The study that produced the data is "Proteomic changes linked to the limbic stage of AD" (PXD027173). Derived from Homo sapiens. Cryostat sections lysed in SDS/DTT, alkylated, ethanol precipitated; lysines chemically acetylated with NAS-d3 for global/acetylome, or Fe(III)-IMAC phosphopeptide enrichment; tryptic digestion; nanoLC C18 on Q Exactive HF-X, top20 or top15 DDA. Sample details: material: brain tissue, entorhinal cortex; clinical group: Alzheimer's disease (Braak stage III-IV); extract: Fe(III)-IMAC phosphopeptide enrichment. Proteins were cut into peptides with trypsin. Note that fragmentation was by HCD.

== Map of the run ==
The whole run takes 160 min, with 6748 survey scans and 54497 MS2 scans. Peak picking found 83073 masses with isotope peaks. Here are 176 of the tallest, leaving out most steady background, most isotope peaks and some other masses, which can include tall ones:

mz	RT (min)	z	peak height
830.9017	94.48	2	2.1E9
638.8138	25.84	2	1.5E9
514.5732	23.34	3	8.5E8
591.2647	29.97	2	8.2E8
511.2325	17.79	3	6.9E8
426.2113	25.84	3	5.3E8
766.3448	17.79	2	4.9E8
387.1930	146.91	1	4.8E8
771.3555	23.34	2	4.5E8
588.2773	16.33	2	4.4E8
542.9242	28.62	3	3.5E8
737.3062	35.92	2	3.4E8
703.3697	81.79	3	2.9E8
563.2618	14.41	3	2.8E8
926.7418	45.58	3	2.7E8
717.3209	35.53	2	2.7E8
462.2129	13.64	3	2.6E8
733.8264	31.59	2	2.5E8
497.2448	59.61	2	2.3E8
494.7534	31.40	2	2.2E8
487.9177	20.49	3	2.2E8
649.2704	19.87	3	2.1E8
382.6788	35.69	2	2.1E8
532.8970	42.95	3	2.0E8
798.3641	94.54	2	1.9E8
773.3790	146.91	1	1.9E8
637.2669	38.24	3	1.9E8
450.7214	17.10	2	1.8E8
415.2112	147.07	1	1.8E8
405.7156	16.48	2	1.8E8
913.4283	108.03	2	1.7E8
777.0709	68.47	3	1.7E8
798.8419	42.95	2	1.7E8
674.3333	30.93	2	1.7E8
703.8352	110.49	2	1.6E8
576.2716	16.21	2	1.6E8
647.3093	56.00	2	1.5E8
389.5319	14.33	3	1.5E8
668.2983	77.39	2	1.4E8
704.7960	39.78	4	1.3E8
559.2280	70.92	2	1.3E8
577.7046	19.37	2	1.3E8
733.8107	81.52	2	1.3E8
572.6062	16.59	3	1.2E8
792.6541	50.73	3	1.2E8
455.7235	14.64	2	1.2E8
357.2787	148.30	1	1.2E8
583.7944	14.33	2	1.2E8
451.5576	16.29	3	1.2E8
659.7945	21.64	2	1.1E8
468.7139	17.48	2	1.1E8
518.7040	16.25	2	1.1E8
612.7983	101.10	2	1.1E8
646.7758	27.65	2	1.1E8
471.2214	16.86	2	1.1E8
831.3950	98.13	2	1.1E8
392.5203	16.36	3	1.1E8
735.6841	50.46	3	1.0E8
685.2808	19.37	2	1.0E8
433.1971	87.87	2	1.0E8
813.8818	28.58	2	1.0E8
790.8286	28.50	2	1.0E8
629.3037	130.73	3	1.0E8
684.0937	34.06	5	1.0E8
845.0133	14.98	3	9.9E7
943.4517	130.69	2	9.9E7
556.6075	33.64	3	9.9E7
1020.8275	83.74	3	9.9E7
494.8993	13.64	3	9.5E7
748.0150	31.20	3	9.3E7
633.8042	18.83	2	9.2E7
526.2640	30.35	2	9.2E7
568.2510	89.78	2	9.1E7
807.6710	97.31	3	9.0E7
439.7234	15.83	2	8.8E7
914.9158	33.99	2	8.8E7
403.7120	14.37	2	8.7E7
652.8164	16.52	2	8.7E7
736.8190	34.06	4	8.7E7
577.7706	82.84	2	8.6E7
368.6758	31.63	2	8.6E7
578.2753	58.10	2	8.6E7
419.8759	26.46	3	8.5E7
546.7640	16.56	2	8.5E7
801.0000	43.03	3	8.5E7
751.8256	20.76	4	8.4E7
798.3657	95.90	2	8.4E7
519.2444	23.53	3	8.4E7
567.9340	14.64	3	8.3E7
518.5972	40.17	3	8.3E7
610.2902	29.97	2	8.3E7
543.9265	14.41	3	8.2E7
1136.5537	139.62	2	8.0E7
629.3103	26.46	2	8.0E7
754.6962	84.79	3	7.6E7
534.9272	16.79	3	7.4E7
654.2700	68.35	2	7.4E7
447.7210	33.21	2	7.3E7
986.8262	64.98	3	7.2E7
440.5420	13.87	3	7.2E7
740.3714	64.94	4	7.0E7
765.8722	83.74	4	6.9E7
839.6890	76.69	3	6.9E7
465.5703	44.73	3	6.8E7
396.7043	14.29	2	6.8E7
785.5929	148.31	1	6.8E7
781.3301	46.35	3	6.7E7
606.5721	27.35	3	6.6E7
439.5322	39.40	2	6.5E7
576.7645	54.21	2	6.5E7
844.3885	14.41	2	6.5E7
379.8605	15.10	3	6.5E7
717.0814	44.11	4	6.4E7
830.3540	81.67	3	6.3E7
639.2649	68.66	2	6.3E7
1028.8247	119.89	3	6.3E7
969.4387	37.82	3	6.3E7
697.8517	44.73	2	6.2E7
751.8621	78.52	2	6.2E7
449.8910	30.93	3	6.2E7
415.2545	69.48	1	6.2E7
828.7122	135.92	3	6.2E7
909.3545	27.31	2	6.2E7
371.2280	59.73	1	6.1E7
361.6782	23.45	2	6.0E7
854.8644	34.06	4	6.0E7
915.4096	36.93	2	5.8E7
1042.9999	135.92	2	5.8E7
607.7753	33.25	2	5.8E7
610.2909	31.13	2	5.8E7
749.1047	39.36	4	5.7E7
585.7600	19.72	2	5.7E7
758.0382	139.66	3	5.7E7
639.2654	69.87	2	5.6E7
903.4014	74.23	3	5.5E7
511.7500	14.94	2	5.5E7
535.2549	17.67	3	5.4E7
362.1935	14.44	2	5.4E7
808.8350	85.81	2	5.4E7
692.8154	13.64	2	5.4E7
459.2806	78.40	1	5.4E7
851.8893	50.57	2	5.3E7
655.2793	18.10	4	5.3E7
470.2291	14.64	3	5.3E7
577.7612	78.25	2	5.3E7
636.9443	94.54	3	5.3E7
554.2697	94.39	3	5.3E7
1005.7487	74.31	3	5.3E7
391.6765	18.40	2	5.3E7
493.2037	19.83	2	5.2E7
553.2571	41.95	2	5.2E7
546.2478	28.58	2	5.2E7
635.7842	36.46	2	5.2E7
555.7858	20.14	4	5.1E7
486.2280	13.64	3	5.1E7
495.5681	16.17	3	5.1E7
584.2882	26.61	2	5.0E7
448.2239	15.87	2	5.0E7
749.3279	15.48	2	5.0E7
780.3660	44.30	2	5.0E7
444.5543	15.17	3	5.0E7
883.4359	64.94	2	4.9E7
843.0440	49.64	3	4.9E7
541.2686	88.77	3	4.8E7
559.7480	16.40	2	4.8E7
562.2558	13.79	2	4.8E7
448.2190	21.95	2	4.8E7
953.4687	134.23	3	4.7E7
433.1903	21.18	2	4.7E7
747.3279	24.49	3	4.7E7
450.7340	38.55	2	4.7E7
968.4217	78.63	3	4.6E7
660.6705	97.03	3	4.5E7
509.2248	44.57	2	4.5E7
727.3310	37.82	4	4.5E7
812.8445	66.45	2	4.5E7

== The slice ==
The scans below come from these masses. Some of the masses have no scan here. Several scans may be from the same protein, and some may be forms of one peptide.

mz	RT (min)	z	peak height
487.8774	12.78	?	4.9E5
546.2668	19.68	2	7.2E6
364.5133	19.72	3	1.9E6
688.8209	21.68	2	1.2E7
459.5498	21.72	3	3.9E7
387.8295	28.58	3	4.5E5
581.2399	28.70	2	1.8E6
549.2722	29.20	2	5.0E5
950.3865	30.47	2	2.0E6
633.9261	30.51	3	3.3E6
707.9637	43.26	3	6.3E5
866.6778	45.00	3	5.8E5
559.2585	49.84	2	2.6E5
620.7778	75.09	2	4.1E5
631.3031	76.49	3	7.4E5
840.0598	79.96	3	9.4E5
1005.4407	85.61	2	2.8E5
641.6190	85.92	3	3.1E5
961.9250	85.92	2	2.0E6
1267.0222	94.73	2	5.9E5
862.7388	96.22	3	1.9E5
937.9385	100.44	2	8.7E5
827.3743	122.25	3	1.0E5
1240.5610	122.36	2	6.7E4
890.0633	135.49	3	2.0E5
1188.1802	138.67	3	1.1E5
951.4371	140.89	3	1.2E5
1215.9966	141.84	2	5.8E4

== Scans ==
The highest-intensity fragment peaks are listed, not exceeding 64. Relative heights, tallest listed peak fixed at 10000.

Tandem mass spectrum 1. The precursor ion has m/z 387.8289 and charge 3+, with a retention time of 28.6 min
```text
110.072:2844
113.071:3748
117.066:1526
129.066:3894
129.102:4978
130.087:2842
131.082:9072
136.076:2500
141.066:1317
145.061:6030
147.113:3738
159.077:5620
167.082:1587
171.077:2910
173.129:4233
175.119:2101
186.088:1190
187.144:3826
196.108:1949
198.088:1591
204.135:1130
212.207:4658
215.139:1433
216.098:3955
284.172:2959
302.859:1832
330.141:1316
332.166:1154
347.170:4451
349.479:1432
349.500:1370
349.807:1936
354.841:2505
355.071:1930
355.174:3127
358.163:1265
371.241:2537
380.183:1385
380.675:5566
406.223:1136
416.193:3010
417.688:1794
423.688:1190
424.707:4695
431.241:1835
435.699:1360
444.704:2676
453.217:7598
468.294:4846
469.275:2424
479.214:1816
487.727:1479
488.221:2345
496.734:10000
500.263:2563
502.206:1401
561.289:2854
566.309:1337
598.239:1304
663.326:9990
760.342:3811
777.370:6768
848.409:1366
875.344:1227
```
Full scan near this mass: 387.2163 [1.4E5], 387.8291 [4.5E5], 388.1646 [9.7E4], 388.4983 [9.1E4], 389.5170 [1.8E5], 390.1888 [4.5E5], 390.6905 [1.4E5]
Fragment matches: 147.11 is y1+, 284.17 is y2+, 431.24 is y3+, 598.24 is y4+, 875.34 is y6+, 502.21 is y8++, 159.08 is b2+, 216.10 is b3+, 129.10 is y1-H2O+, 130.09 is y1-NH3+, 500.26 is y4-H3PO4+, 663.33 is y5-H3PO4+, 332.17 is y5-H3PO4++, 777.37 is y6-H3PO4+, 848.41 is y7-H3PO4+, 424.71 is y7-H3PO4++, 453.22 is y8-H3PO4++, 496.73 is y9-H3PO4++, 141.07 is b2-H2O+, 198.09 is b3-H2O+, 131.08 is a2+, 355.17 is precursor-H3PO4+++, 117.07 is int. SG-CO, 129.07 is int. GA, 145.06 is int. SG, 186.09 is int. AN, 330.14 is int. SGAN, 110.07 is imm H, 136.08 is imm Y
First choice: ASGANYS[Phospho]FHK
Posterior probability: 0.99
Protein: Drebrin-like protein (DBNL, Q9UJU6)

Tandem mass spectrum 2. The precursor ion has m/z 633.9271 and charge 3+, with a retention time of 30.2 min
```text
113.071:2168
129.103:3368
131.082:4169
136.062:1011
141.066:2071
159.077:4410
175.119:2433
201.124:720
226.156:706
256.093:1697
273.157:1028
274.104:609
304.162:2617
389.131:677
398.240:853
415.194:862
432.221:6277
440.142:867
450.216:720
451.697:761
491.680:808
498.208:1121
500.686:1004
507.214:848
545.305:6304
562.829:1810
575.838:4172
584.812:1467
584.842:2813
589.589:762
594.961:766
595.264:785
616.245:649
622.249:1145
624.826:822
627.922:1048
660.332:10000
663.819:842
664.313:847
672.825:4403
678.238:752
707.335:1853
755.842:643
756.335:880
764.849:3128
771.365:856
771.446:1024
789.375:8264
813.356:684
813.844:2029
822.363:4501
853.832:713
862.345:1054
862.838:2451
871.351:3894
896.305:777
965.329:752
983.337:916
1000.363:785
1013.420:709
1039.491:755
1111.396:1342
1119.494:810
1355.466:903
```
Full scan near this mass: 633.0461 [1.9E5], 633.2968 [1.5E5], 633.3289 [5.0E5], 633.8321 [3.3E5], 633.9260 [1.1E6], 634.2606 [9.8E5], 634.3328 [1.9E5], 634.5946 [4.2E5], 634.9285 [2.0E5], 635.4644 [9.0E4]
Fragment matches: 175.12 is y1+, 304.16 is y2+, 432.22 is y3+, 545.31 is y4+, 273.16 is y4++, 660.33 is y5+, 789.38 is y6+, 1119.49 is y9+, 672.83 is y11++, 813.84 is y13++, 871.35 is y14++, 159.08 is b2+, 274.10 is b3+, 389.13 is b4+, 896.31 is b8+, 983.34 is b9+, 1111.40 is b10+, 1355.47 is b12+, 678.24 is b12++, 415.19 is y3-NH3+, 771.37 is y6-H2O+, 450.22 is y7-H2O++, 663.82 is y11-H2O++, 664.31 is y11-NH3++, 707.34 is y12-H3PO4++, 764.85 is y13-H3PO4++, 822.36 is y14-H3PO4++, 862.35 is y14-H2O++, 862.84 is y14-NH3++, 141.07 is b2-H2O+, 256.09 is b3-H2O+, 440.14 is b8-NH3++, 965.33 is b9-H2O+, 1013.42 is b10-H3PO4+, 507.21 is b10-H3PO4++, 131.08 is a2+, 627.92 is precursor-H2O+++, 226.16 is int. PK
First choice: GTDDS[Phospho]PKDSQEDLQER
Posterior probability: 0.99
Protein: Transcription elongation factor A protein-like 3 (TCEAL3, Q969E4) (or a close relative)

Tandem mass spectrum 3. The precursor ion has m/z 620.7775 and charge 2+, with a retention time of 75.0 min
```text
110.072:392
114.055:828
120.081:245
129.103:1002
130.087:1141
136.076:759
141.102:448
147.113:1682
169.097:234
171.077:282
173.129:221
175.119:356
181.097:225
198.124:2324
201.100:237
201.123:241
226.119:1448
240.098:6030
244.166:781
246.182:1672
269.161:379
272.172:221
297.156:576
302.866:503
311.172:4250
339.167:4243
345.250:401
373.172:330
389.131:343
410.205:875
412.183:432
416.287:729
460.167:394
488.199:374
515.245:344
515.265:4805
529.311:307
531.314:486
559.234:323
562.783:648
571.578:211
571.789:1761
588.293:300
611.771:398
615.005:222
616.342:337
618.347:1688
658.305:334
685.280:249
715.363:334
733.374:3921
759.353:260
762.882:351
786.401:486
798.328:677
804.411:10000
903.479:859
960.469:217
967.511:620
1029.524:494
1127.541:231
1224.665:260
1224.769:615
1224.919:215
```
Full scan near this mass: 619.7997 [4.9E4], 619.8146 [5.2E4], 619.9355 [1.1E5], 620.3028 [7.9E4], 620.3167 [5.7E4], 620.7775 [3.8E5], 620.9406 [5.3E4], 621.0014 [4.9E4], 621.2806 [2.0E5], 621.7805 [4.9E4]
Fragment matches: 147.11 is y1+, 246.18 is y2+, 345.25 is y3+, 416.29 is y4+, 531.31 is y5+, 618.35 is y6+, 733.37 is y7+, 804.41 is y8+, 903.48 is y9+, 114.06 is b1+, 171.08 is b2+, 129.10 is y1-H2O+, 130.09 is y1-NH3+, 715.36 is y7-H2O+, 786.40 is y8-H2O+, 1029.52 is y11-H3PO4+, 515.27 is y11-H3PO4++, 240.10 is b3-H3PO4+, 339.17 is b4-H3PO4+, 410.21 is b5-H3PO4+, 798.33 is b9-H3PO4+, 571.79 is precursor-H3PO4++, 611.77 is precursor-H2O++, 373.17 is int. VADS, 389.13 is int. ADSD
First choice: [Acetyl]-AGS[Phospho]VADSDAVVK
Posterior probability: 0.99
Protein: Galectin-related protein (LGALSL, Q3ZCW2)

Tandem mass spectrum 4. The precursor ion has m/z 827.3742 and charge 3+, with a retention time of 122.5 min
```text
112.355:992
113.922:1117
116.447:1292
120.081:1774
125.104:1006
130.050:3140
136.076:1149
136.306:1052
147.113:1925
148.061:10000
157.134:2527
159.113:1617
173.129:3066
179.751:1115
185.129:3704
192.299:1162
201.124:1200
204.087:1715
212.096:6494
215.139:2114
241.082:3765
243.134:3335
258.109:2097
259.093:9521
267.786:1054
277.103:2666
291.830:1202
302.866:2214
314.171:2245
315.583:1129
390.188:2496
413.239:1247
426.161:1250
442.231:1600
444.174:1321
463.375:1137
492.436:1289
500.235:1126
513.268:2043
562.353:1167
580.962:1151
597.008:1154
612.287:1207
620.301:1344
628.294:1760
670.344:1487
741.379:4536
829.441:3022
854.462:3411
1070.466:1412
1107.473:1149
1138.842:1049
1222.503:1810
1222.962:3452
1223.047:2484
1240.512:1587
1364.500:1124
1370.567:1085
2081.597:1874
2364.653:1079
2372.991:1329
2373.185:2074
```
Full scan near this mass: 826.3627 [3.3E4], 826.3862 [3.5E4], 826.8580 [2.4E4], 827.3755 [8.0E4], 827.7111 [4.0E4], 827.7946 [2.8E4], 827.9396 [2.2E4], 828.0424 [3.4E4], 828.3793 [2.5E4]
Fragment matches: 148.06 is y1+, 277.10 is y2+, 390.19 is y3+, 829.44 is y7+, 1240.51 is y10+, 185.13 is b2+, 314.17 is b3+, 442.23 is b4+, 513.27 is b5+, 628.29 is b6+, 741.38 is b7+, 854.46 is b8+, 130.05 is y1-H2O+, 259.09 is y2-H2O+, 1107.47 is y9-H2O+, 1222.50 is y10-H2O+, 157.13 is a2+, 215.14 is int. IE-CO, 243.13 is int. IE, 258.11 is int. EQ, 413.24 is int. ADLL, 444.17 is int. EQAD, 500.24 is int. LQEE
First choice: AIEQADLLQEEDES[Phospho]PRSVLEE
Posterior probability: 0.99
Protein: AP-1 complex subunit sigma-1A (AP1S1, P61966)

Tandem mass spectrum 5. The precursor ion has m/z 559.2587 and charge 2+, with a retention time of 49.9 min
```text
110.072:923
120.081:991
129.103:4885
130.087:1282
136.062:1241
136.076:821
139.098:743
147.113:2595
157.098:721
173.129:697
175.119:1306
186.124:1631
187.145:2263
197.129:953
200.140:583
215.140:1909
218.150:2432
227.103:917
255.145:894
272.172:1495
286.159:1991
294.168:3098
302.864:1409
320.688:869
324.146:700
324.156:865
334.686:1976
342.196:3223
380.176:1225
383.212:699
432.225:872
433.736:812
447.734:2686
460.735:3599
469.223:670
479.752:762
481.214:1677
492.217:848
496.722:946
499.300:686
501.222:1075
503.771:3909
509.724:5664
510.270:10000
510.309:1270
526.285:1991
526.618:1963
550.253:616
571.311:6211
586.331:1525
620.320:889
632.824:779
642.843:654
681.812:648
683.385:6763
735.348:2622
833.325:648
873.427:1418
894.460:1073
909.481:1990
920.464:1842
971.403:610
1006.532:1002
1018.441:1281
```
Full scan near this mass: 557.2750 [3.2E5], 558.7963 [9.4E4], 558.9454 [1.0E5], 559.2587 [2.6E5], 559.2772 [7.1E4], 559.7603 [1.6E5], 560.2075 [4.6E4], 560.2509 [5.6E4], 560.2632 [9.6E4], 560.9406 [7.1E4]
Fragment matches: 147.11 is y1+, 218.15 is y2+, 833.33 is y6+, 481.21 is y7++, 1018.44 is y8+, 509.72 is y8++, 157.10 is b2+, 971.40 is b8+, 130.09 is y1-NH3+, 200.14 is y2-H2O+, 620.32 is y5-H3PO4+, 735.35 is y6-H3PO4+, 432.23 is y7-H3PO4++, 920.46 is y8-H3PO4+, 460.74 is y8-H3PO4++, 873.43 is b8-H3PO4+, 129.10 is a2+, 510.27 is precursor-H3PO4++, 550.25 is precursor-H2O++, 120.08 is imm F
First choice: VGKDS[Phospho]FWAK
Posterior probability: 0.99
Protein: Drebrin-like protein (DBNL, Q9UJU6)

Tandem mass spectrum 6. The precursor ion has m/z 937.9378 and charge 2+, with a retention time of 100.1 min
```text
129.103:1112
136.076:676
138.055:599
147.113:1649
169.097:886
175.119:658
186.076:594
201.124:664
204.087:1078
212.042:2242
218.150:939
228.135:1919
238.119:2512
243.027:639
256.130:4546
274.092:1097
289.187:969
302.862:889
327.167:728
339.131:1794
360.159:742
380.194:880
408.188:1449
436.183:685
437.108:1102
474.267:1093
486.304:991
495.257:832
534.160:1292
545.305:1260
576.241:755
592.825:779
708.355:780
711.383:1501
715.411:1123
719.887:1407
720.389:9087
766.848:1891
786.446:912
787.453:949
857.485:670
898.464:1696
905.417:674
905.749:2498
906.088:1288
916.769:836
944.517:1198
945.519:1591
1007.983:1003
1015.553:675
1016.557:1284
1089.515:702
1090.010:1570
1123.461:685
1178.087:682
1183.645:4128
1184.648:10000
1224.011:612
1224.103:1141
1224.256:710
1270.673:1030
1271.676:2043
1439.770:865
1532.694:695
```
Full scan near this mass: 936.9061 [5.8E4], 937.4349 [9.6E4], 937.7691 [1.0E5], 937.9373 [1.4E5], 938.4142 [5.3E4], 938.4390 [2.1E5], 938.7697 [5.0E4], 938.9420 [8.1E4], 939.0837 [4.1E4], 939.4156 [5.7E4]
Fragment matches: 147.11 is y1+, 218.15 is y2+, 289.19 is y3+, 474.27 is y5+, 545.31 is y6+, 715.41 is y8+, 786.45 is y9+, 857.49 is y10+, 944.52 is y11+, 1015.55 is y12+, 1183.65 is y14+, 1270.67 is y15+, 719.89 is y17++, 437.11 is b4+, 534.16 is b5+, 129.10 is y1-H2O+, 201.12 is y2-NH3+, 339.13 is b4-H3PO4+, 436.18 is b5-H3PO4+, 238.12 is int. PAS-H2O, 256.13 is int. PAS, 327.17 is int. APAS, 495.26 is int. PASPAA
First choice: [Gln->pyro-Glu]-QSS[Phospho]APASPAASAAGLAGQAAK
Posterior probability: 0.60
Other contenders: [Gln->pyro-Glu]-QS[Phospho]SAPASPAASAAGLAGQAAK (confidence 0.40)
Same sequence; the site is what is uncertain.
Protein: Isoform 5 of Calcium/calmodulin-dependent protein kinase type II subunit gamma (CAMK2G, Q13555-5) (or a close relative)

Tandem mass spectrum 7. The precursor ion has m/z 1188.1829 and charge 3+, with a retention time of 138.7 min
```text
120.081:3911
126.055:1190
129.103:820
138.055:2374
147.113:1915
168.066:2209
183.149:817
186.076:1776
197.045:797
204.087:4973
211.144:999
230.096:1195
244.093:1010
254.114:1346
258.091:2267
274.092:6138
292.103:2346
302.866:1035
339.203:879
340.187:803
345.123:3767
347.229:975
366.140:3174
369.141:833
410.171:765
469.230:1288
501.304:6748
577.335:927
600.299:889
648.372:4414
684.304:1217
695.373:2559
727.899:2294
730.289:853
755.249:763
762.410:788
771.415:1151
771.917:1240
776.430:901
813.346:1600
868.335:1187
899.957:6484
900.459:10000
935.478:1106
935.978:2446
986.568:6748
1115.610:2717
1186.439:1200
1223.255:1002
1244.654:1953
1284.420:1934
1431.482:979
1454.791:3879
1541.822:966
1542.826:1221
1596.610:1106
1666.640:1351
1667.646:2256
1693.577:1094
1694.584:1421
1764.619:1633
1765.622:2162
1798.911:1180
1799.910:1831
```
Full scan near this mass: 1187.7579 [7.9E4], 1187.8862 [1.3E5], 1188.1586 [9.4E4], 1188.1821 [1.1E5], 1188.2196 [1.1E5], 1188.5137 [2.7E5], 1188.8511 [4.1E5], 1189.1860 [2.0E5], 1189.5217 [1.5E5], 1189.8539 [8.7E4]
Fragment matches: 147.11 is y1+, 501.30 is y5+, 648.37 is y6+, 776.43 is y7+, 986.57 is y9+, 1115.61 is y10+, 1244.65 is y11+, 1454.79 is y13+, 727.90 is y13++, 1541.82 is y14+, 771.42 is y14++, 1798.91 is y16+, 899.96 is y16++, 935.48 is y17++, 730.29 is b7+, 1284.42 is b11+, 1431.48 is b12+, 1693.58 is b14+, 1764.62 is b15+, 129.10 is y1-H2O+, 762.41 is y14-H2O++, 1186.44 is b11-H3PO4+, 1666.64 is b15-H3PO4+, 183.15 is int. PL-CO, 211.14 is int. PL, 230.10 is int. PC[Carbamidomethyl]-CO, 258.09 is int. PC[Carbamidomethyl], 339.20 is int. PLQ, 340.19 is int. PLE, 345.12 is int. PC[Carbamidomethyl]S, 410.17 is int. FFD, 469.23 is int. PLEE, 684.30 is int. PC[Carbamidomethyl]SPLE, 120.08 is imm F, 771.92 is y14++ iso1, 900.46 is y16++ iso1, 935.98 is y17++ iso1, 1542.83 is y14+ iso1, 1667.65 is b15-H3PO4+ iso1, 1694.58 is b14+ iso1, 1765.62 is b15+ iso1, 1799.91 is y16+ iso1
First choice: PSVSEDDS[Phospho]EEEFFDAPC[Carbamidomethyl]SPLEEPLQFPTGVK
Posterior probability: 0.70
Other contenders: PSVS[Phospho]EDDSEEEFFDAPC[Carbamidomethyl]SPLEEPLQFPTGVK (confidence 0.10); PS[Phospho]VSEDDSEEEFFDAPC[Carbamidomethyl]SPLEEPLQFPTGVK (confidence 0.10)
Same sequence; the site is what is uncertain.
Protein: Intermembrane lipid transfer protein VPS13A (VPS13A, Q96RL7)

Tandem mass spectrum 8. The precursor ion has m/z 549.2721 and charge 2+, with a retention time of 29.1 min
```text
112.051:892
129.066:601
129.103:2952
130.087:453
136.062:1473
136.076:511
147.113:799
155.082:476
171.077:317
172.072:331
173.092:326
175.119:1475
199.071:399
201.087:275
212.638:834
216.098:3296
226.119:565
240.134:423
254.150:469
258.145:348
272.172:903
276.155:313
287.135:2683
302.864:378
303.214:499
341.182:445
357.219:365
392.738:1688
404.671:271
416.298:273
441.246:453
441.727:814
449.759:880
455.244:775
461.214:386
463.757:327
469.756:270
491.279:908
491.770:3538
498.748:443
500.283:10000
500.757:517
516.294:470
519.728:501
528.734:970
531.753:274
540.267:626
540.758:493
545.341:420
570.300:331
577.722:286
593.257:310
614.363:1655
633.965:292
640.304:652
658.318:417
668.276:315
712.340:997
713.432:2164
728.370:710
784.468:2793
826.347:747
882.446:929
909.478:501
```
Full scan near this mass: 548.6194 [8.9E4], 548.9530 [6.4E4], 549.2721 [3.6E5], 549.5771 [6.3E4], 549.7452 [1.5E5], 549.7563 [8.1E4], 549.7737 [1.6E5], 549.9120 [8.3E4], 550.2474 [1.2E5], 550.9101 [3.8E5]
Fragment matches: 175.12 is y1+, 303.21 is y2+, 416.30 is y3+, 545.34 is y4+, 712.34 is y5+, 882.45 is y7+, 441.73 is y7++, 498.75 is y8++, 216.10 is b2+, 287.14 is b3+, 614.36 is y5-H3PO4+, 713.43 is y6-H3PO4+, 357.22 is y6-H3PO4++, 784.47 is y7-H3PO4+, 392.74 is y7-H3PO4++, 449.76 is y8-H3PO4++, 199.07 is b2-NH3+, 500.28 is precursor-H3PO4++, 540.27 is precursor-H2O++, 540.76 is precursor-NH3++
First choice: TNAVS[Phospho]EIKR
Posterior probability: 0.99
Protein: Drebrin-like protein (DBNL, Q9UJU6)

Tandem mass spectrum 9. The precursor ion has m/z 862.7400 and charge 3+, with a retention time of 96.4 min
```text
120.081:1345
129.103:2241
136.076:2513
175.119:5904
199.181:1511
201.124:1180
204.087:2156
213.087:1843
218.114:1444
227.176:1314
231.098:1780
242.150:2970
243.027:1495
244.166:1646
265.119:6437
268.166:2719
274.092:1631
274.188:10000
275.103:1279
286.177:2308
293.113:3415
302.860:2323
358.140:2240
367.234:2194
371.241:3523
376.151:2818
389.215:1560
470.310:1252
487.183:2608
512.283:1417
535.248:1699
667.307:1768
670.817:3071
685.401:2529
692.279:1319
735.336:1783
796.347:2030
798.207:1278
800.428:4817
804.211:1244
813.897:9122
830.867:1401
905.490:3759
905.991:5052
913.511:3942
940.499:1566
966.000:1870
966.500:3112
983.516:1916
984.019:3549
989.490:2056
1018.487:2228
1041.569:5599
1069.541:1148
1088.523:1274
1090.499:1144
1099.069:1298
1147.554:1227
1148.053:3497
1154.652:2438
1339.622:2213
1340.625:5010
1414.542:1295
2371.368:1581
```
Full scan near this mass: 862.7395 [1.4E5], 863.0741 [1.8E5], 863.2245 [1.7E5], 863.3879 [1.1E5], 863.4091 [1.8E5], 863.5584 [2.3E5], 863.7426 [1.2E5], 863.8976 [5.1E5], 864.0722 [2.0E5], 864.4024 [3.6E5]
Fragment matches: 175.12 is y1+, 274.19 is y2+, 371.24 is y3+, 470.31 is y4+, 685.40 is y6+, 800.43 is y7+, 913.51 is y8+, 1041.57 is y9+, 1154.65 is y10+, 905.49 is y16++, 1147.55 is y20++, 293.11 is b2+, 512.28 is y9-H2O++, 983.52 is y18-H3PO4++, 1088.52 is y19-NH3++, 275.10 is b2-H2O+, 376.15 is b3-H2O+, 1414.54 is b12-H2O+, 265.12 is a2+, 213.09 is int. TE-H2O, 231.10 is int. TE, 242.15 is int. IQ, 136.08 is imm Y, 905.99 is y16++ iso1, 984.02 is y18-H3PO4++ iso1
First choice: EYTESS[Phospho]PSEDKVIQLDTNVPVR
Posterior probability: 0.80
Other contenders: EYTES[Phospho]SPSEDKVIQLDTNVPVR (confidence 0.15)
Same sequence; the site is what is uncertain.
Protein: Intermembrane lipid transfer protein VPS13A (VPS13A, Q96RL7)

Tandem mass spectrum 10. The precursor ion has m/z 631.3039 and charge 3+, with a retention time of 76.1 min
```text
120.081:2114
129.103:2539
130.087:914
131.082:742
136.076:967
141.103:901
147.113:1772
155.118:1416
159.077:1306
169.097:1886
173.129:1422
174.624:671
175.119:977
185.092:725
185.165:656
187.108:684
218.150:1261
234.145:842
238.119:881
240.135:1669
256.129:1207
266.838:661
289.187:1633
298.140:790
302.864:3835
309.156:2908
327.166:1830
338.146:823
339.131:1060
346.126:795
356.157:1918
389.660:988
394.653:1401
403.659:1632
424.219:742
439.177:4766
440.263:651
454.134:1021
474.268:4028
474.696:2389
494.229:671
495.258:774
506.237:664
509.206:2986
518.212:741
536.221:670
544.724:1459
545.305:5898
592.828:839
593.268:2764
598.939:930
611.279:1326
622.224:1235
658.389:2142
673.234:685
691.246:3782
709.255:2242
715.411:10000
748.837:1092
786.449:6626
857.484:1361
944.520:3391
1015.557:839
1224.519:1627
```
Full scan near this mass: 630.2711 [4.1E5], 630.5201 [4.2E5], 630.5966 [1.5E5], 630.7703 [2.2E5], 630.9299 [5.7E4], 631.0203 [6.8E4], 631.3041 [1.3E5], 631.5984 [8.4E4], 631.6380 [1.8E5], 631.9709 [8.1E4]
Fragment matches: 147.11 is y1+, 218.15 is y2+, 289.19 is y3+, 474.27 is y5+, 545.31 is y6+, 658.39 is y7+, 715.41 is y8+, 786.45 is y9+, 857.48 is y10+, 944.52 is y11+, 1015.56 is y12+, 454.13 is b4+, 622.22 is b6+, 709.26 is b7+, 129.10 is y1-H2O+, 130.09 is y1-NH3+, 356.16 is b4-H3PO4+, 611.28 is b7-H3PO4+, 691.25 is b7-H2O+, 131.08 is int. SA-CO, 141.10 is int. AP-CO, 159.08 is int. SA, 169.10 is int. AP, 185.09 is int. SP, 238.12 is int. SAP-H2O, 240.14 is int. APA, 256.13 is int. SAP, 327.17 is int. SAPA, 424.22 is int. PASPA, 495.26 is int. PASPAA
First choice: QS[Phospho]SAPASPAASAAGLAGQAAK
Posterior probability: 0.55
Other contenders: QSS[Phospho]APASPAASAAGLAGQAAK (confidence 0.40)
Same sequence; the site is what is uncertain.
Protein: Isoform 5 of Calcium/calmodulin-dependent protein kinase type II subunit gamma (CAMK2G, Q13555-5) (or a close relative)

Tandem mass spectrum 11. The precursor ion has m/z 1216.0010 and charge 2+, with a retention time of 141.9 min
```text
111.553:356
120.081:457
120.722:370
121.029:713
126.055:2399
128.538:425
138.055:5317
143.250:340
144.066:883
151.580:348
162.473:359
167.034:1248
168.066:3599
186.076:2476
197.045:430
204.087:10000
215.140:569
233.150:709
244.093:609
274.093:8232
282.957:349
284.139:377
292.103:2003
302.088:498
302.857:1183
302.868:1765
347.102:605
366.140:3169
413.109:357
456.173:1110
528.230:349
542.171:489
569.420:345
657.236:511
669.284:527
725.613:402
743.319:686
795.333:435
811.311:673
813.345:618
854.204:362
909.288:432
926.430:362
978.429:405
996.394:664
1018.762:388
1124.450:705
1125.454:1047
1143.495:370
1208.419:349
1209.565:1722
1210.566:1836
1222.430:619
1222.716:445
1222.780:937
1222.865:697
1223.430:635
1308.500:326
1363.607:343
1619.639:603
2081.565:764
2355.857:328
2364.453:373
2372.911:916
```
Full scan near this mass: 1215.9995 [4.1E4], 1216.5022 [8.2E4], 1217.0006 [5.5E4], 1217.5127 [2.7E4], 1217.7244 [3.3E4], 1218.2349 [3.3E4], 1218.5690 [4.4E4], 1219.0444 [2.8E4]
Fragment matches: 233.15 is y2+, 813.35 is y7+, 926.43 is y8+, 1209.57 is y10+, 244.09 is b2+, 909.29 is b7+, 1222.43 is b10+, 215.14 is y2-H2O+, 795.33 is y7-H2O+, 456.17 is b4-H3PO4+, 811.31 is b7-H3PO4+, 996.39 is b9-H3PO4+, 1124.45 is b10-H3PO4+, 120.08 is imm F, 1210.57 is y10+ iso1
First choice: NEET[Phospho]PEEGQQPWLC[Carbamidomethyl]GESFTL
Posterior probability: 0.90
Protein: Ganglioside-induced differentiation-associated protein 1 (GDAP1, Q8TB36)

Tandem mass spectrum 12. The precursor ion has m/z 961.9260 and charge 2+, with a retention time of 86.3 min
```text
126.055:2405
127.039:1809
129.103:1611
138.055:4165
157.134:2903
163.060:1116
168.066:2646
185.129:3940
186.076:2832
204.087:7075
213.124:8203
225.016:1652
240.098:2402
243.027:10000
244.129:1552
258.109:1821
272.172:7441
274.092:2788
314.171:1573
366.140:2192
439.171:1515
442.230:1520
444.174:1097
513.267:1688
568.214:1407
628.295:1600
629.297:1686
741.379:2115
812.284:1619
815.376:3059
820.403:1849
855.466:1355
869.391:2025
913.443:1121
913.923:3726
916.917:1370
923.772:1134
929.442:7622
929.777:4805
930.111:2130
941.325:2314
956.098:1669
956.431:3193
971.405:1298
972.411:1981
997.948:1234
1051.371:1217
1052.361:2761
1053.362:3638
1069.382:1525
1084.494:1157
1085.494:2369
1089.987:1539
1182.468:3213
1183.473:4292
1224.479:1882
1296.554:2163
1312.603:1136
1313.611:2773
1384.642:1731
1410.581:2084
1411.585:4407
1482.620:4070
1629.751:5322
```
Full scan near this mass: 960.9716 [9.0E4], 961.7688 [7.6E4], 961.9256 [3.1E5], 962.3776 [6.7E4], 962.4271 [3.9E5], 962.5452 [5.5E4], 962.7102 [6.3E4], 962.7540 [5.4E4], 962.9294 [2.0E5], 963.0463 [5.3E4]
Relative to scan 4, this peptide measures about 557.26 Da lighter. Shared peaks include that scan's b2+, b3+, b4+, b5+, b6+ and b7+. Moved by the same mass: scan 4's y7+ to 272.17 (y2+ here).
Fragment matches: 272.17 is y2+, 439.17 is y3+, 568.21 is y4+, 812.28 is y6+, 941.33 is y7+, 1069.38 is y8+, 1182.47 is y9+, 1410.58 is y11+, 185.13 is b2+, 314.17 is b3+, 442.23 is b4+, 513.27 is b5+, 628.30 is b6+, 741.38 is b7+, 971.41 is y8-H3PO4+, 1051.37 is y8-H2O+, 1052.36 is y8-NH3+, 1084.49 is y9-H3PO4+, 1312.60 is y11-H3PO4+, 157.13 is a2+, 444.17 is int. EQAD, 1053.36 is y8-NH3+ iso1, 1183.47 is y9+ iso1
First choice: AIEQADLLQEEDES[Phospho]PR
Posterior probability: 0.99
Protein: AP-1 complex subunit sigma-1A (AP1S1, P61966)

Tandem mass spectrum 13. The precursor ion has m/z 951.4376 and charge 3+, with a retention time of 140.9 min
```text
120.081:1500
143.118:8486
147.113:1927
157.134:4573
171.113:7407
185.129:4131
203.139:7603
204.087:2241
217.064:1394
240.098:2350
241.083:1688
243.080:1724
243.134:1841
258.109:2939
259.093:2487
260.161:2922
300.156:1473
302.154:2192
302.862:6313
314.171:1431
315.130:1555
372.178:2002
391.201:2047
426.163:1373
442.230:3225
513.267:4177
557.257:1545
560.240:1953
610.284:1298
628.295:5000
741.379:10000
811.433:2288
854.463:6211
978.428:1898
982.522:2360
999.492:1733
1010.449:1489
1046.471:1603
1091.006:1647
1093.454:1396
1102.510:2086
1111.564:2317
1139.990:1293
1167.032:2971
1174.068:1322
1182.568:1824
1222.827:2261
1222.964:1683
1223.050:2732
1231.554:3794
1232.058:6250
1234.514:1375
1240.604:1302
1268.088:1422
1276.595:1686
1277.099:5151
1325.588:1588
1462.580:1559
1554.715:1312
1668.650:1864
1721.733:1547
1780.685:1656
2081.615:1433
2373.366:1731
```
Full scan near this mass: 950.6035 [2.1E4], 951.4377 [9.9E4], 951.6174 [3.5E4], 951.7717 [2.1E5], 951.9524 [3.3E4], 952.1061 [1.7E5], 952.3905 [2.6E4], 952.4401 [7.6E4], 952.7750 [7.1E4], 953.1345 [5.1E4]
Compared with scan 4, the neutral mass is about 372.19 Da heavier. The peaks in common include that scan's b2+, b3+, b4+, b5+, b6+, b7+ and b8+.
Fragment matches: 203.14 is y2+, 260.16 is y3+, 391.20 is y4+, 185.13 is b2+, 314.17 is b3+, 442.23 is b4+, 513.27 is b5+, 628.30 is b6+, 741.38 is b7+, 854.46 is b8+, 982.52 is b9+, 1111.56 is b10+, 1240.60 is b11+, 1102.51 is b19++, 1167.03 is b20++, 1231.55 is b21++, 1325.59 is b23++, 610.28 is b6-H2O+, 1182.57 is b21-H3PO4++, 1223.05 is b21-NH3++, 1276.60 is b23-H3PO4++, 157.13 is a2+, 143.12 is int. GL-CO, 171.11 is int. GL, 240.10 is int. EQ-H2O, 241.08 is int. EE-H2O, 243.13 is int. IE, 258.11 is int. EQ, 259.09 is int. EE, 300.16 is int. ADL, 302.15 is int. MGL, 315.13 is int. QAD, 372.18 is int. LEE, 1232.06 is b21++ iso1
First choice: AIEQADLLQEEDES[Phospho]PRSVLEEMGLA
Posterior probability: 0.70
Other contenders: AIEQADLLQEEDESPRS[Phospho]VLEEMGLA (confidence 0.25)
Same sequence; the site is what is uncertain.
Protein: AP-1 complex subunit sigma-1A (AP1S1, P61966)

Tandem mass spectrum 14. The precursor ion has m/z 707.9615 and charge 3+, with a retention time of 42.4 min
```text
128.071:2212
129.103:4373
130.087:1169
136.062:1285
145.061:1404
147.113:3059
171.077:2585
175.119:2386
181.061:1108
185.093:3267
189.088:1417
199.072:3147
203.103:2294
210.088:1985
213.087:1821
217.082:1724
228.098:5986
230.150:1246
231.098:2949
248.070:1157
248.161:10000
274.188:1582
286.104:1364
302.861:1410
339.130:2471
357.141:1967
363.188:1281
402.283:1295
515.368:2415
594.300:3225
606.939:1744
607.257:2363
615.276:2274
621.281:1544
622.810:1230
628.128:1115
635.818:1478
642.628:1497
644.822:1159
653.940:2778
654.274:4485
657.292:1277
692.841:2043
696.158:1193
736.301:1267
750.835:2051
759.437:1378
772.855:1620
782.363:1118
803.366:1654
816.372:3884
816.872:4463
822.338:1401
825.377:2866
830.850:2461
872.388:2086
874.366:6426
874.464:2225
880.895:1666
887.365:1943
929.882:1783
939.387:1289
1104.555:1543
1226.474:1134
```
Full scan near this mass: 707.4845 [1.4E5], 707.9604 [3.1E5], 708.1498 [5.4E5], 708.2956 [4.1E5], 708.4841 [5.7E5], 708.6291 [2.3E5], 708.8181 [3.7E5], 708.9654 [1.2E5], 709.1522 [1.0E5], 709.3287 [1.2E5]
Fragment matches: 175.12 is y1+, 274.19 is y2+, 402.28 is y3+, 515.37 is y4+, 759.44 is y6+, 874.46 is y7+, 1104.56 is y9+, 750.84 is y12++, 830.85 is y13++, 874.37 is y14++, 145.06 is b2+, 594.30 is y10-H3PO4++, 644.82 is y11-H3PO4++, 822.34 is y13-NH3++, 825.38 is y14-H3PO4++, 929.88 is y15-H2O++, 228.10 is b3-H2O+, 357.14 is b4-H2O+
First choice: GSTESC[Carbamidomethyl]NTT[Phospho]TEDEDLKVR
Posterior probability: 0.85
Other contenders: GSTESC[Carbamidomethyl]NT[Phospho]TTEDEDLKVR (confidence 0.10); GSTESC[Carbamidomethyl]NTTT[Phospho]EDEDLKVR (confidence 0.05)
Same sequence; the site is what is uncertain.
Protein: Isoform 5 of Calcium/calmodulin-dependent protein kinase type II subunit gamma (CAMK2G, Q13555-5)

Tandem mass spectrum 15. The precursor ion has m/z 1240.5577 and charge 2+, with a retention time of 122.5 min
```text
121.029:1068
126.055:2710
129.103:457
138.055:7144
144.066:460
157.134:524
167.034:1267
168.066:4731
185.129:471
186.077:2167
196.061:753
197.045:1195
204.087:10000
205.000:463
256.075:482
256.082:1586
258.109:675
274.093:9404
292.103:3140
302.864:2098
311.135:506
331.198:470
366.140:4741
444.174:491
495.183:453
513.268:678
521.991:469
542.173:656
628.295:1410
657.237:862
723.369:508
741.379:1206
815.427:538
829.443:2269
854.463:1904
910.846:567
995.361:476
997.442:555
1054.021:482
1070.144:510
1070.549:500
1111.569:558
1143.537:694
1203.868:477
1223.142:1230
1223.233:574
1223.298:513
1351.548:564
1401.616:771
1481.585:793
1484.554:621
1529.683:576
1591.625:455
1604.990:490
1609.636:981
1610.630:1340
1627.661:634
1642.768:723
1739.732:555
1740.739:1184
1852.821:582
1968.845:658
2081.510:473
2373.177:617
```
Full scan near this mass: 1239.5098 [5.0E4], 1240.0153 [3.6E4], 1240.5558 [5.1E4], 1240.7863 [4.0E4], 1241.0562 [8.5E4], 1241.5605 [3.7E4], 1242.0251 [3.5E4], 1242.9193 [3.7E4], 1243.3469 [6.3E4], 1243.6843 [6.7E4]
The same neutral mass as scan 4, at another charge and at about the same time. Recurring here: scan 4's b2+, b5+, b6+, b7+, b8+ and y7+.
Fragment matches: 829.44 is y7+, 1739.73 is y14+, 1852.82 is y15+, 185.13 is b2+, 513.27 is b5+, 628.30 is b6+, 741.38 is b7+, 854.46 is b8+, 1111.57 is b10+, 1351.55 is y11-H2O+, 1609.64 is y13-NH3+, 723.37 is b7-H2O+, 157.13 is a2+, 1610.63 is y13-NH3+ iso1
First choice: AIEQADLLQEEDES[Phospho]PRSVLEE
Posterior probability: 0.90
Protein: AP-1 complex subunit sigma-1A (AP1S1, P61966)

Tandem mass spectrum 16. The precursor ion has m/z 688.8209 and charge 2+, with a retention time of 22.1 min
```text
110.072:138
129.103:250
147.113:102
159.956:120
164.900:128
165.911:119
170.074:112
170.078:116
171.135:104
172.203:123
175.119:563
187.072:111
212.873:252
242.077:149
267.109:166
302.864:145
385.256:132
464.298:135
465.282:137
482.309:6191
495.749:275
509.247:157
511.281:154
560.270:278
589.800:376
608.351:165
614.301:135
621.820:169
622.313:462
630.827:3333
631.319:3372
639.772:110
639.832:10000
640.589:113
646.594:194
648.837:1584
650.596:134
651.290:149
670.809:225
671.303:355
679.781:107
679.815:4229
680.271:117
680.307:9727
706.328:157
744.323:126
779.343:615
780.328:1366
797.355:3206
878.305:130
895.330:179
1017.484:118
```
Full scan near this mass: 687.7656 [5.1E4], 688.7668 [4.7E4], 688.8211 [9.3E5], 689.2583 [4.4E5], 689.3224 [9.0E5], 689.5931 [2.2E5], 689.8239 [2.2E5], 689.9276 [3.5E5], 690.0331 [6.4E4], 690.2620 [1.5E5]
Fragment matches: 175.12 is y1+, 385.26 is y3+, 482.31 is y4+, 706.33 is y6+, 495.75 is y8++, 560.27 is y9++, 895.33 is b7+, 464.30 is y4-H2O+, 465.28 is y4-NH3+, 608.35 is y6-H3PO4+, 511.28 is y9-H3PO4++, 797.36 is b7-H3PO4+, 878.31 is b7-NH3+, 639.83 is precursor-H3PO4++, 679.82 is precursor-H2O++, 680.31 is precursor-NH3++
First choice: QEEQRGS[Phospho]PPLR
Posterior probability: 0.99
Protein: Ganglioside-induced differentiation-associated protein 1 (GDAP1, Q8TB36)

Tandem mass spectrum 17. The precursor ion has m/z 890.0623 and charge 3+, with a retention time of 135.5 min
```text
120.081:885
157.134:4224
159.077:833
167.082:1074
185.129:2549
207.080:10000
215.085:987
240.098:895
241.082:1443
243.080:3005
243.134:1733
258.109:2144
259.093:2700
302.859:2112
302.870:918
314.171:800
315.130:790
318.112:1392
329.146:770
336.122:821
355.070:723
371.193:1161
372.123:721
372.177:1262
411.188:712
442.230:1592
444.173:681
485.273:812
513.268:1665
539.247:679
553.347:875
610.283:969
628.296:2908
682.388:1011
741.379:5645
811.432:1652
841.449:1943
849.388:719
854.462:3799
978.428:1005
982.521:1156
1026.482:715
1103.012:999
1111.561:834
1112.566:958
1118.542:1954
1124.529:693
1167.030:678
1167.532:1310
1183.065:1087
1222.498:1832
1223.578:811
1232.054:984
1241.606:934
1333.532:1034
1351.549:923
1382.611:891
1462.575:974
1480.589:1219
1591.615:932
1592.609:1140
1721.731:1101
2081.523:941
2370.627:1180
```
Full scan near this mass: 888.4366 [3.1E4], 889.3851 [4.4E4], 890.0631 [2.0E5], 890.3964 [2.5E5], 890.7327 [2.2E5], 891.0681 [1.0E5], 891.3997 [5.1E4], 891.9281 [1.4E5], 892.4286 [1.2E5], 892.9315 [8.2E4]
Compared with scan 15, this peptide measures about 188.06 Da heavier. Recurring here: scan 15's b2+, b5+, b6+, b7+, b8+ and b10+.
Fragment matches: 207.08 is y2+, 336.12 is y3+, 185.13 is b2+, 314.17 is b3+, 442.23 is b4+, 513.27 is b5+, 628.30 is b6+, 741.38 is b7+, 854.46 is b8+, 982.52 is b9+, 1111.56 is b10+, 1167.03 is b20++, 318.11 is y3-H2O+, 610.28 is b6-H2O+, 1223.58 is b11-NH3+, 157.13 is a2+, 485.27 is a5+, 240.10 is int. EQ-H2O, 241.08 is int. EE-H2O, 243.13 is int. IE, 258.11 is int. EQ, 259.09 is int. EE, 315.13 is int. QAD, 329.15 is int. EQA, 371.19 is int. IEQ, 372.18 is int. LEE, 444.17 is int. EQAD, 553.35 is int. PRSVL, 682.39 is int. PRSVLE, 1112.57 is b10+ iso1, 1167.53 is b20++ iso1
First choice: AIEQADLLQEEDES[Phospho]PRSVLEEMG
Posterior probability: 0.75
Other contenders: AIEQADLLQEEDESPRS[Phospho]VLEEMG (confidence 0.25)
Same sequence; the site is what is uncertain.
Protein: AP-1 complex subunit sigma-1A (AP1S1, P61966)

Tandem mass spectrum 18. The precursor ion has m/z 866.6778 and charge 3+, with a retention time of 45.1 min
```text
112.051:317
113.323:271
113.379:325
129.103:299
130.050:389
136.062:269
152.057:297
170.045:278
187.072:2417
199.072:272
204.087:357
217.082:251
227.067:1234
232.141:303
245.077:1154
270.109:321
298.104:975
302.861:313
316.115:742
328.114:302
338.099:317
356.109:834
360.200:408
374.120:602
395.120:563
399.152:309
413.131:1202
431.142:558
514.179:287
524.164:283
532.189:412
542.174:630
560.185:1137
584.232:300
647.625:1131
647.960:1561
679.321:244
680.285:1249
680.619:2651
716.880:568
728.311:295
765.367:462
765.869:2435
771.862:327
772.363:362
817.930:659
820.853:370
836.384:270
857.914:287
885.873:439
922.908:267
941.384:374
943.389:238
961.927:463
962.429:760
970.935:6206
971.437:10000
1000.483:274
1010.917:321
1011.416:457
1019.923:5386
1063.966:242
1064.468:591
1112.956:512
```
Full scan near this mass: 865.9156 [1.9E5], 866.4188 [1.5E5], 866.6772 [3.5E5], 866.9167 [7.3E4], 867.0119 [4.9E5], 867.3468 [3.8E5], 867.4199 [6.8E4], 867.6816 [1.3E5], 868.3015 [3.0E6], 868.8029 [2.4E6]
Fragment matches: 232.14 is y2+, 360.20 is y3+, 728.31 is y12++, 820.85 is y14++, 1019.92 is y18++, 1112.96 is y20++, 245.08 is b2+, 374.12 is b3+, 431.14 is b4+, 560.19 is b5+, 1000.48 is y9-H3PO4+, 679.32 is y12-H3PO4++, 771.86 is y14-H3PO4++, 836.38 is y15-H3PO4++, 970.94 is y18-H3PO4++, 1010.92 is y18-H2O++, 1011.42 is y18-NH3++, 1063.97 is y20-H3PO4++, 227.07 is b2-H2O+, 356.11 is b3-H2O+, 413.13 is b4-H2O+, 542.17 is b5-H2O+, 217.08 is a2+, 532.19 is a5+, 270.11 is int. PGD, 298.10 is int. EGE-H2O, 316.12 is int. EGE, 399.15 is int. EPGD, 584.23 is int. PGDEGQ, 772.36 is y14-H3PO4++ iso1, 971.44 is y18-H3PO4++ iso1, 1064.47 is y20-H3PO4++ iso1
First choice: EDEGEPGDEGQLEDEGS[Phospho]QEKQGR
Posterior probability: 0.90
Protein: Transcription elongation factor A protein-like 3 (TCEAL3, Q969E4)

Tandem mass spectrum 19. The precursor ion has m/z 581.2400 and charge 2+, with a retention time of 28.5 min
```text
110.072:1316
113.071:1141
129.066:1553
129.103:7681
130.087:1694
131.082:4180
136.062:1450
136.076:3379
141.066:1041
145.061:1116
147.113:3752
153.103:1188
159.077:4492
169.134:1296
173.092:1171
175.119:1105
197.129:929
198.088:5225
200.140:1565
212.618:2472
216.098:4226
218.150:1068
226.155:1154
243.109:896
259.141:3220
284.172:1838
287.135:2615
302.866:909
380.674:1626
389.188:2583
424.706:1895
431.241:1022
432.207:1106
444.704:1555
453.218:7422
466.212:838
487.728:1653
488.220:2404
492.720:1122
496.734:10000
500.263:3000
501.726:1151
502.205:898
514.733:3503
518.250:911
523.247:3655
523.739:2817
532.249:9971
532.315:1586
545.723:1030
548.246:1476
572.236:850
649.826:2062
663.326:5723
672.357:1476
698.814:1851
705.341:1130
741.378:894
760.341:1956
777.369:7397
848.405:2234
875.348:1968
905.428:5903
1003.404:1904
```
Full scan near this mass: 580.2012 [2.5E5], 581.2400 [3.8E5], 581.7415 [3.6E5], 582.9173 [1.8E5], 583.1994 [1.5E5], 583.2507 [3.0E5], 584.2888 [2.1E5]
The same neutral mass as scan 1, at another charge and at about the same time. Recurring here: that scan's b2+, b3+, y1+, y2+, y3+, y6+ and y8++.
Fragment matches: 147.11 is y1+, 284.17 is y2+, 431.24 is y3+, 875.35 is y6+, 1003.40 is y8+, 502.21 is y8++, 545.72 is y9++, 159.08 is b2+, 216.10 is b3+, 287.14 is b4+, 129.10 is y1-H2O+, 130.09 is y1-NH3+, 500.26 is y4-H3PO4+, 663.33 is y5-H3PO4+, 777.37 is y6-H3PO4+, 389.19 is y6-H3PO4++, 848.41 is y7-H3PO4+, 424.71 is y7-H3PO4++, 905.43 is y8-H3PO4+, 453.22 is y8-H3PO4++, 496.73 is y9-H3PO4++, 141.07 is b2-H2O+, 198.09 is b3-H2O+, 131.08 is a2+, 259.14 is a4+, 532.25 is precursor-H3PO4++, 572.24 is precursor-H2O++, 129.07 is int. GA, 145.06 is int. SG, 243.11 is int. GAN, 110.07 is imm H, 136.08 is imm Y
First choice: ASGANYS[Phospho]FHK
Posterior probability: 0.99
Protein: Drebrin-like protein (DBNL, Q9UJU6)

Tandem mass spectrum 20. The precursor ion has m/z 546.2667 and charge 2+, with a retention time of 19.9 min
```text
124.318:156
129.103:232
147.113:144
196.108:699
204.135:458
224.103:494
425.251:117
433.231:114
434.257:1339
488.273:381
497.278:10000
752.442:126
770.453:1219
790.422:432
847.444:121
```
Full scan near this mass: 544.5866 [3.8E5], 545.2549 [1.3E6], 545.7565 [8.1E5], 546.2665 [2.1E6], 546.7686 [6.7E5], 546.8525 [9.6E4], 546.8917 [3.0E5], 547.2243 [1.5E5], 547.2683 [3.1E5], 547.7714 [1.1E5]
Fragment matches: 147.11 is y1+, 204.14 is y2+, 770.45 is y7+, 434.26 is y8++, 129.10 is y1-H2O+, 752.44 is y7-H2O+, 425.25 is y8-H2O++, 224.10 is b3-H3PO4+, 790.42 is b8-H3PO4+, 847.44 is b9-H3PO4+, 497.28 is precursor-H3PO4++
First choice: GS[Phospho]PPLRAEGK
Posterior probability: 0.90
Protein: Ganglioside-induced differentiation-associated protein 1 (GDAP1, Q8TB36)

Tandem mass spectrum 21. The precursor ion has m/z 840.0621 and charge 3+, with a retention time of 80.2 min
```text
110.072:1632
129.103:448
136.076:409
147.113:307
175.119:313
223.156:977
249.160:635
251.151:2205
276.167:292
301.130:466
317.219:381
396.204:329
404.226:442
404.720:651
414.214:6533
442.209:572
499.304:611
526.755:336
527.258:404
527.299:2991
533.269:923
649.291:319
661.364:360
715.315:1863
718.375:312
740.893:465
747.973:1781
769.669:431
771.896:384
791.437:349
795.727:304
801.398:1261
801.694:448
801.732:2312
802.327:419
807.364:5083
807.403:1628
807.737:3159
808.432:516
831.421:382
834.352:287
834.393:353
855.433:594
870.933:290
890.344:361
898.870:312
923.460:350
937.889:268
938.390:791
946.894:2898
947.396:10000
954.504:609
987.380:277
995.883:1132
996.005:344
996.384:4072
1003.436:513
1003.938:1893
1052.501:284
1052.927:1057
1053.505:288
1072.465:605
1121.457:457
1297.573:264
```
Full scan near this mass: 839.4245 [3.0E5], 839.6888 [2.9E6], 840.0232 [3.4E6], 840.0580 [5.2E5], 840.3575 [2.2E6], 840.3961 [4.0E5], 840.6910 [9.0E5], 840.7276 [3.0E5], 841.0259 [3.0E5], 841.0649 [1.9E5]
Fragment matches: 147.11 is y1+, 317.22 is y3+, 718.38 is y7+, 855.43 is y8+, 954.50 is y9+, 740.89 is y14++, 870.93 is y16++, 996.01 is y18++, 129.10 is y1-H2O+, 1052.50 is b20-H3PO4++, 807.40 is precursor-H3PO4+++, 834.39 is precursor-NH3+++, 110.07 is imm H, 807.74 is precursor-H3PO4+++ iso1
First choice: S[Phospho]SSSVHLMEPQTTVVHNATDGIK
Posterior probability: 0.50
Other contenders: SSSS[Phospho]VHLMEPQTTVVHNATDGIK (confidence 0.15); SSS[Phospho]SVHLMEPQTTVVHNATDGIK (confidence 0.10); SS[Phospho]SSVHLMEPQTTVVHNATDGIK (confidence 0.10)
Same sequence; the site is what is uncertain.
Protein: Isoform 5 of Calcium/calmodulin-dependent protein kinase type II subunit gamma (CAMK2G, Q13555-5)

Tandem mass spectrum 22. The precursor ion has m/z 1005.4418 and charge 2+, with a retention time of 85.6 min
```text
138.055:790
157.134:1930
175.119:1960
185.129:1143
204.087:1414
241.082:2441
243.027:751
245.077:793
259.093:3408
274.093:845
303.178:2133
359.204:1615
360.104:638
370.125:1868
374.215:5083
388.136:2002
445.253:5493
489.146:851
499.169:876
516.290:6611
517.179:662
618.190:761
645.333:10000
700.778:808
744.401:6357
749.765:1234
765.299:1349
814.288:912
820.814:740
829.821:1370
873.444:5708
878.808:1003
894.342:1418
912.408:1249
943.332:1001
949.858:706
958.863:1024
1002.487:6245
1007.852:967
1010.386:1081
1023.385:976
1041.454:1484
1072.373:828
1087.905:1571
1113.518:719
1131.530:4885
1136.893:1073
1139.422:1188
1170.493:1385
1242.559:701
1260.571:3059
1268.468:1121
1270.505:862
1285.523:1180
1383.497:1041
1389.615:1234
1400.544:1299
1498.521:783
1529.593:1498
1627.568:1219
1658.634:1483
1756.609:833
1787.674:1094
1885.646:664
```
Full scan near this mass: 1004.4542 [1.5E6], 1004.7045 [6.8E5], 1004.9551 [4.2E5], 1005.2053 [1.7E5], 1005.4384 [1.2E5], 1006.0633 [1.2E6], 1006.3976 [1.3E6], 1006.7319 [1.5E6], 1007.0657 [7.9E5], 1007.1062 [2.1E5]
Fragment matches: no ion series assigned
First choice: no reliable match

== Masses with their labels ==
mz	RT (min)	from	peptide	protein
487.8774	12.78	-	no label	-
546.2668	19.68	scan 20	GS[Phospho]PPLRAEGK	GDAP1
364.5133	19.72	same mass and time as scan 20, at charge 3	GS[Phospho]PPLRAEGK	GDAP1
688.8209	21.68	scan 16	QEEQRGS[Phospho]PPLR	GDAP1
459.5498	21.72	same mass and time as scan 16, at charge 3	QEEQRGS[Phospho]PPLR	GDAP1
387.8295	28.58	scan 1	ASGANYS[Phospho]FHK	DBNL
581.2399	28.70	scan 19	ASGANYS[Phospho]FHK	DBNL
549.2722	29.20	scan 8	TNAVS[Phospho]EIKR	DBNL
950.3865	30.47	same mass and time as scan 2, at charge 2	GTDDS[Phospho]PKDSQEDLQER	TCEAL3 (or a close relative)
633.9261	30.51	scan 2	GTDDS[Phospho]PKDSQEDLQER	TCEAL3 (or a close relative)
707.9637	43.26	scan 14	GSTESC[Carbamidomethyl]NTT[Phospho]TEDEDLKVR (site uncertain)	CAMK2G
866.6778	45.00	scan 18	EDEGEPGDEGQLEDEGS[Phospho]QEKQGR	TCEAL3
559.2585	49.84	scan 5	VGKDS[Phospho]FWAK	DBNL
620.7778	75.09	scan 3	[Acetyl]-AGS[Phospho]VADSDAVVK	LGALSL
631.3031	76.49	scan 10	QS[Phospho]SAPASPAASAAGLAGQAAK (site uncertain)	CAMK2G (or a close relative)
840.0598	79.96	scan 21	S[Phospho]SSSVHLMEPQTTVVHNATDGIK (site uncertain)	CAMK2G
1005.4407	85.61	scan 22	no label	-
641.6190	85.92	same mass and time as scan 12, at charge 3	AIEQADLLQEEDES[Phospho]PR	AP1S1
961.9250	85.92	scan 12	AIEQADLLQEEDES[Phospho]PR	AP1S1
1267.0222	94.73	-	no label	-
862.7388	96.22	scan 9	EYTESS[Phospho]PSEDKVIQLDTNVPVR (site uncertain)	VPS13A
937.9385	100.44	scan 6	[Gln->pyro-Glu]-QSS[Phospho]APASPAASAAGLAGQAAK (site uncertain)	CAMK2G (or a close relative)
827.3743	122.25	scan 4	AIEQADLLQEEDES[Phospho]PRSVLEE	AP1S1
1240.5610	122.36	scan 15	AIEQADLLQEEDES[Phospho]PRSVLEE	AP1S1
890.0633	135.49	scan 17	AIEQADLLQEEDES[Phospho]PRSVLEEMG (site uncertain)	AP1S1
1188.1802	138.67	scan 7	PSVSEDDS[Phospho]EEEFFDAPC[Carbamidomethyl]SPLEEPLQFPTGVK (site uncertain)	VPS13A
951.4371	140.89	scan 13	AIEQADLLQEEDES[Phospho]PRSVLEEMGLA (site uncertain)	AP1S1
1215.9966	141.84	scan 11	NEET[Phospho]PEEGQQPWLC[Carbamidomethyl]GESFTL	GDAP1

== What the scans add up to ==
- Scans 1, 5, 8 and 19: 3 peptides of Drebrin-like protein (DBNL, Q9UJU6). These scans cover residues 135-144 and 165-182 of its 430 residues.
- Scans 2 and 18: 2 peptides of Transcription elongation factor A protein-like 3 (TCEAL3, Q969E4). These scans cover residues 49-71 and 117-132 of its 200 residues. 1 of the peptides could also come from a close relative.
- Scans 4, 12, 13, 15 and 17: 4 peptides of AP-1 complex subunit sigma-1A (AP1S1, P61966). These scans cover residues 134-158 of its 158 residues.
- Scans 6, 10, 14 and 21: 3 peptides of Isoform 5 of Calcium/calmodulin-dependent protein kinase type II subunit gamma (CAMK2G, Q13555-5). These scans cover residues 319-339 and 355-395 of its 527 residues. 1 of the peptides could also come from a close relative.
- Scans 7 and 9: 2 peptides of Intermembrane lipid transfer protein VPS13A (VPS13A, Q96RL7). These scans cover residues 832-862 and 2583-2604 of its 3174 residues.
- Scans 11, 16 and 20: 3 peptides of Ganglioside-induced differentiation-associated protein 1 (GDAP1, Q8TB36). These scans cover residues 5-19 and 227-246 of its 358 residues.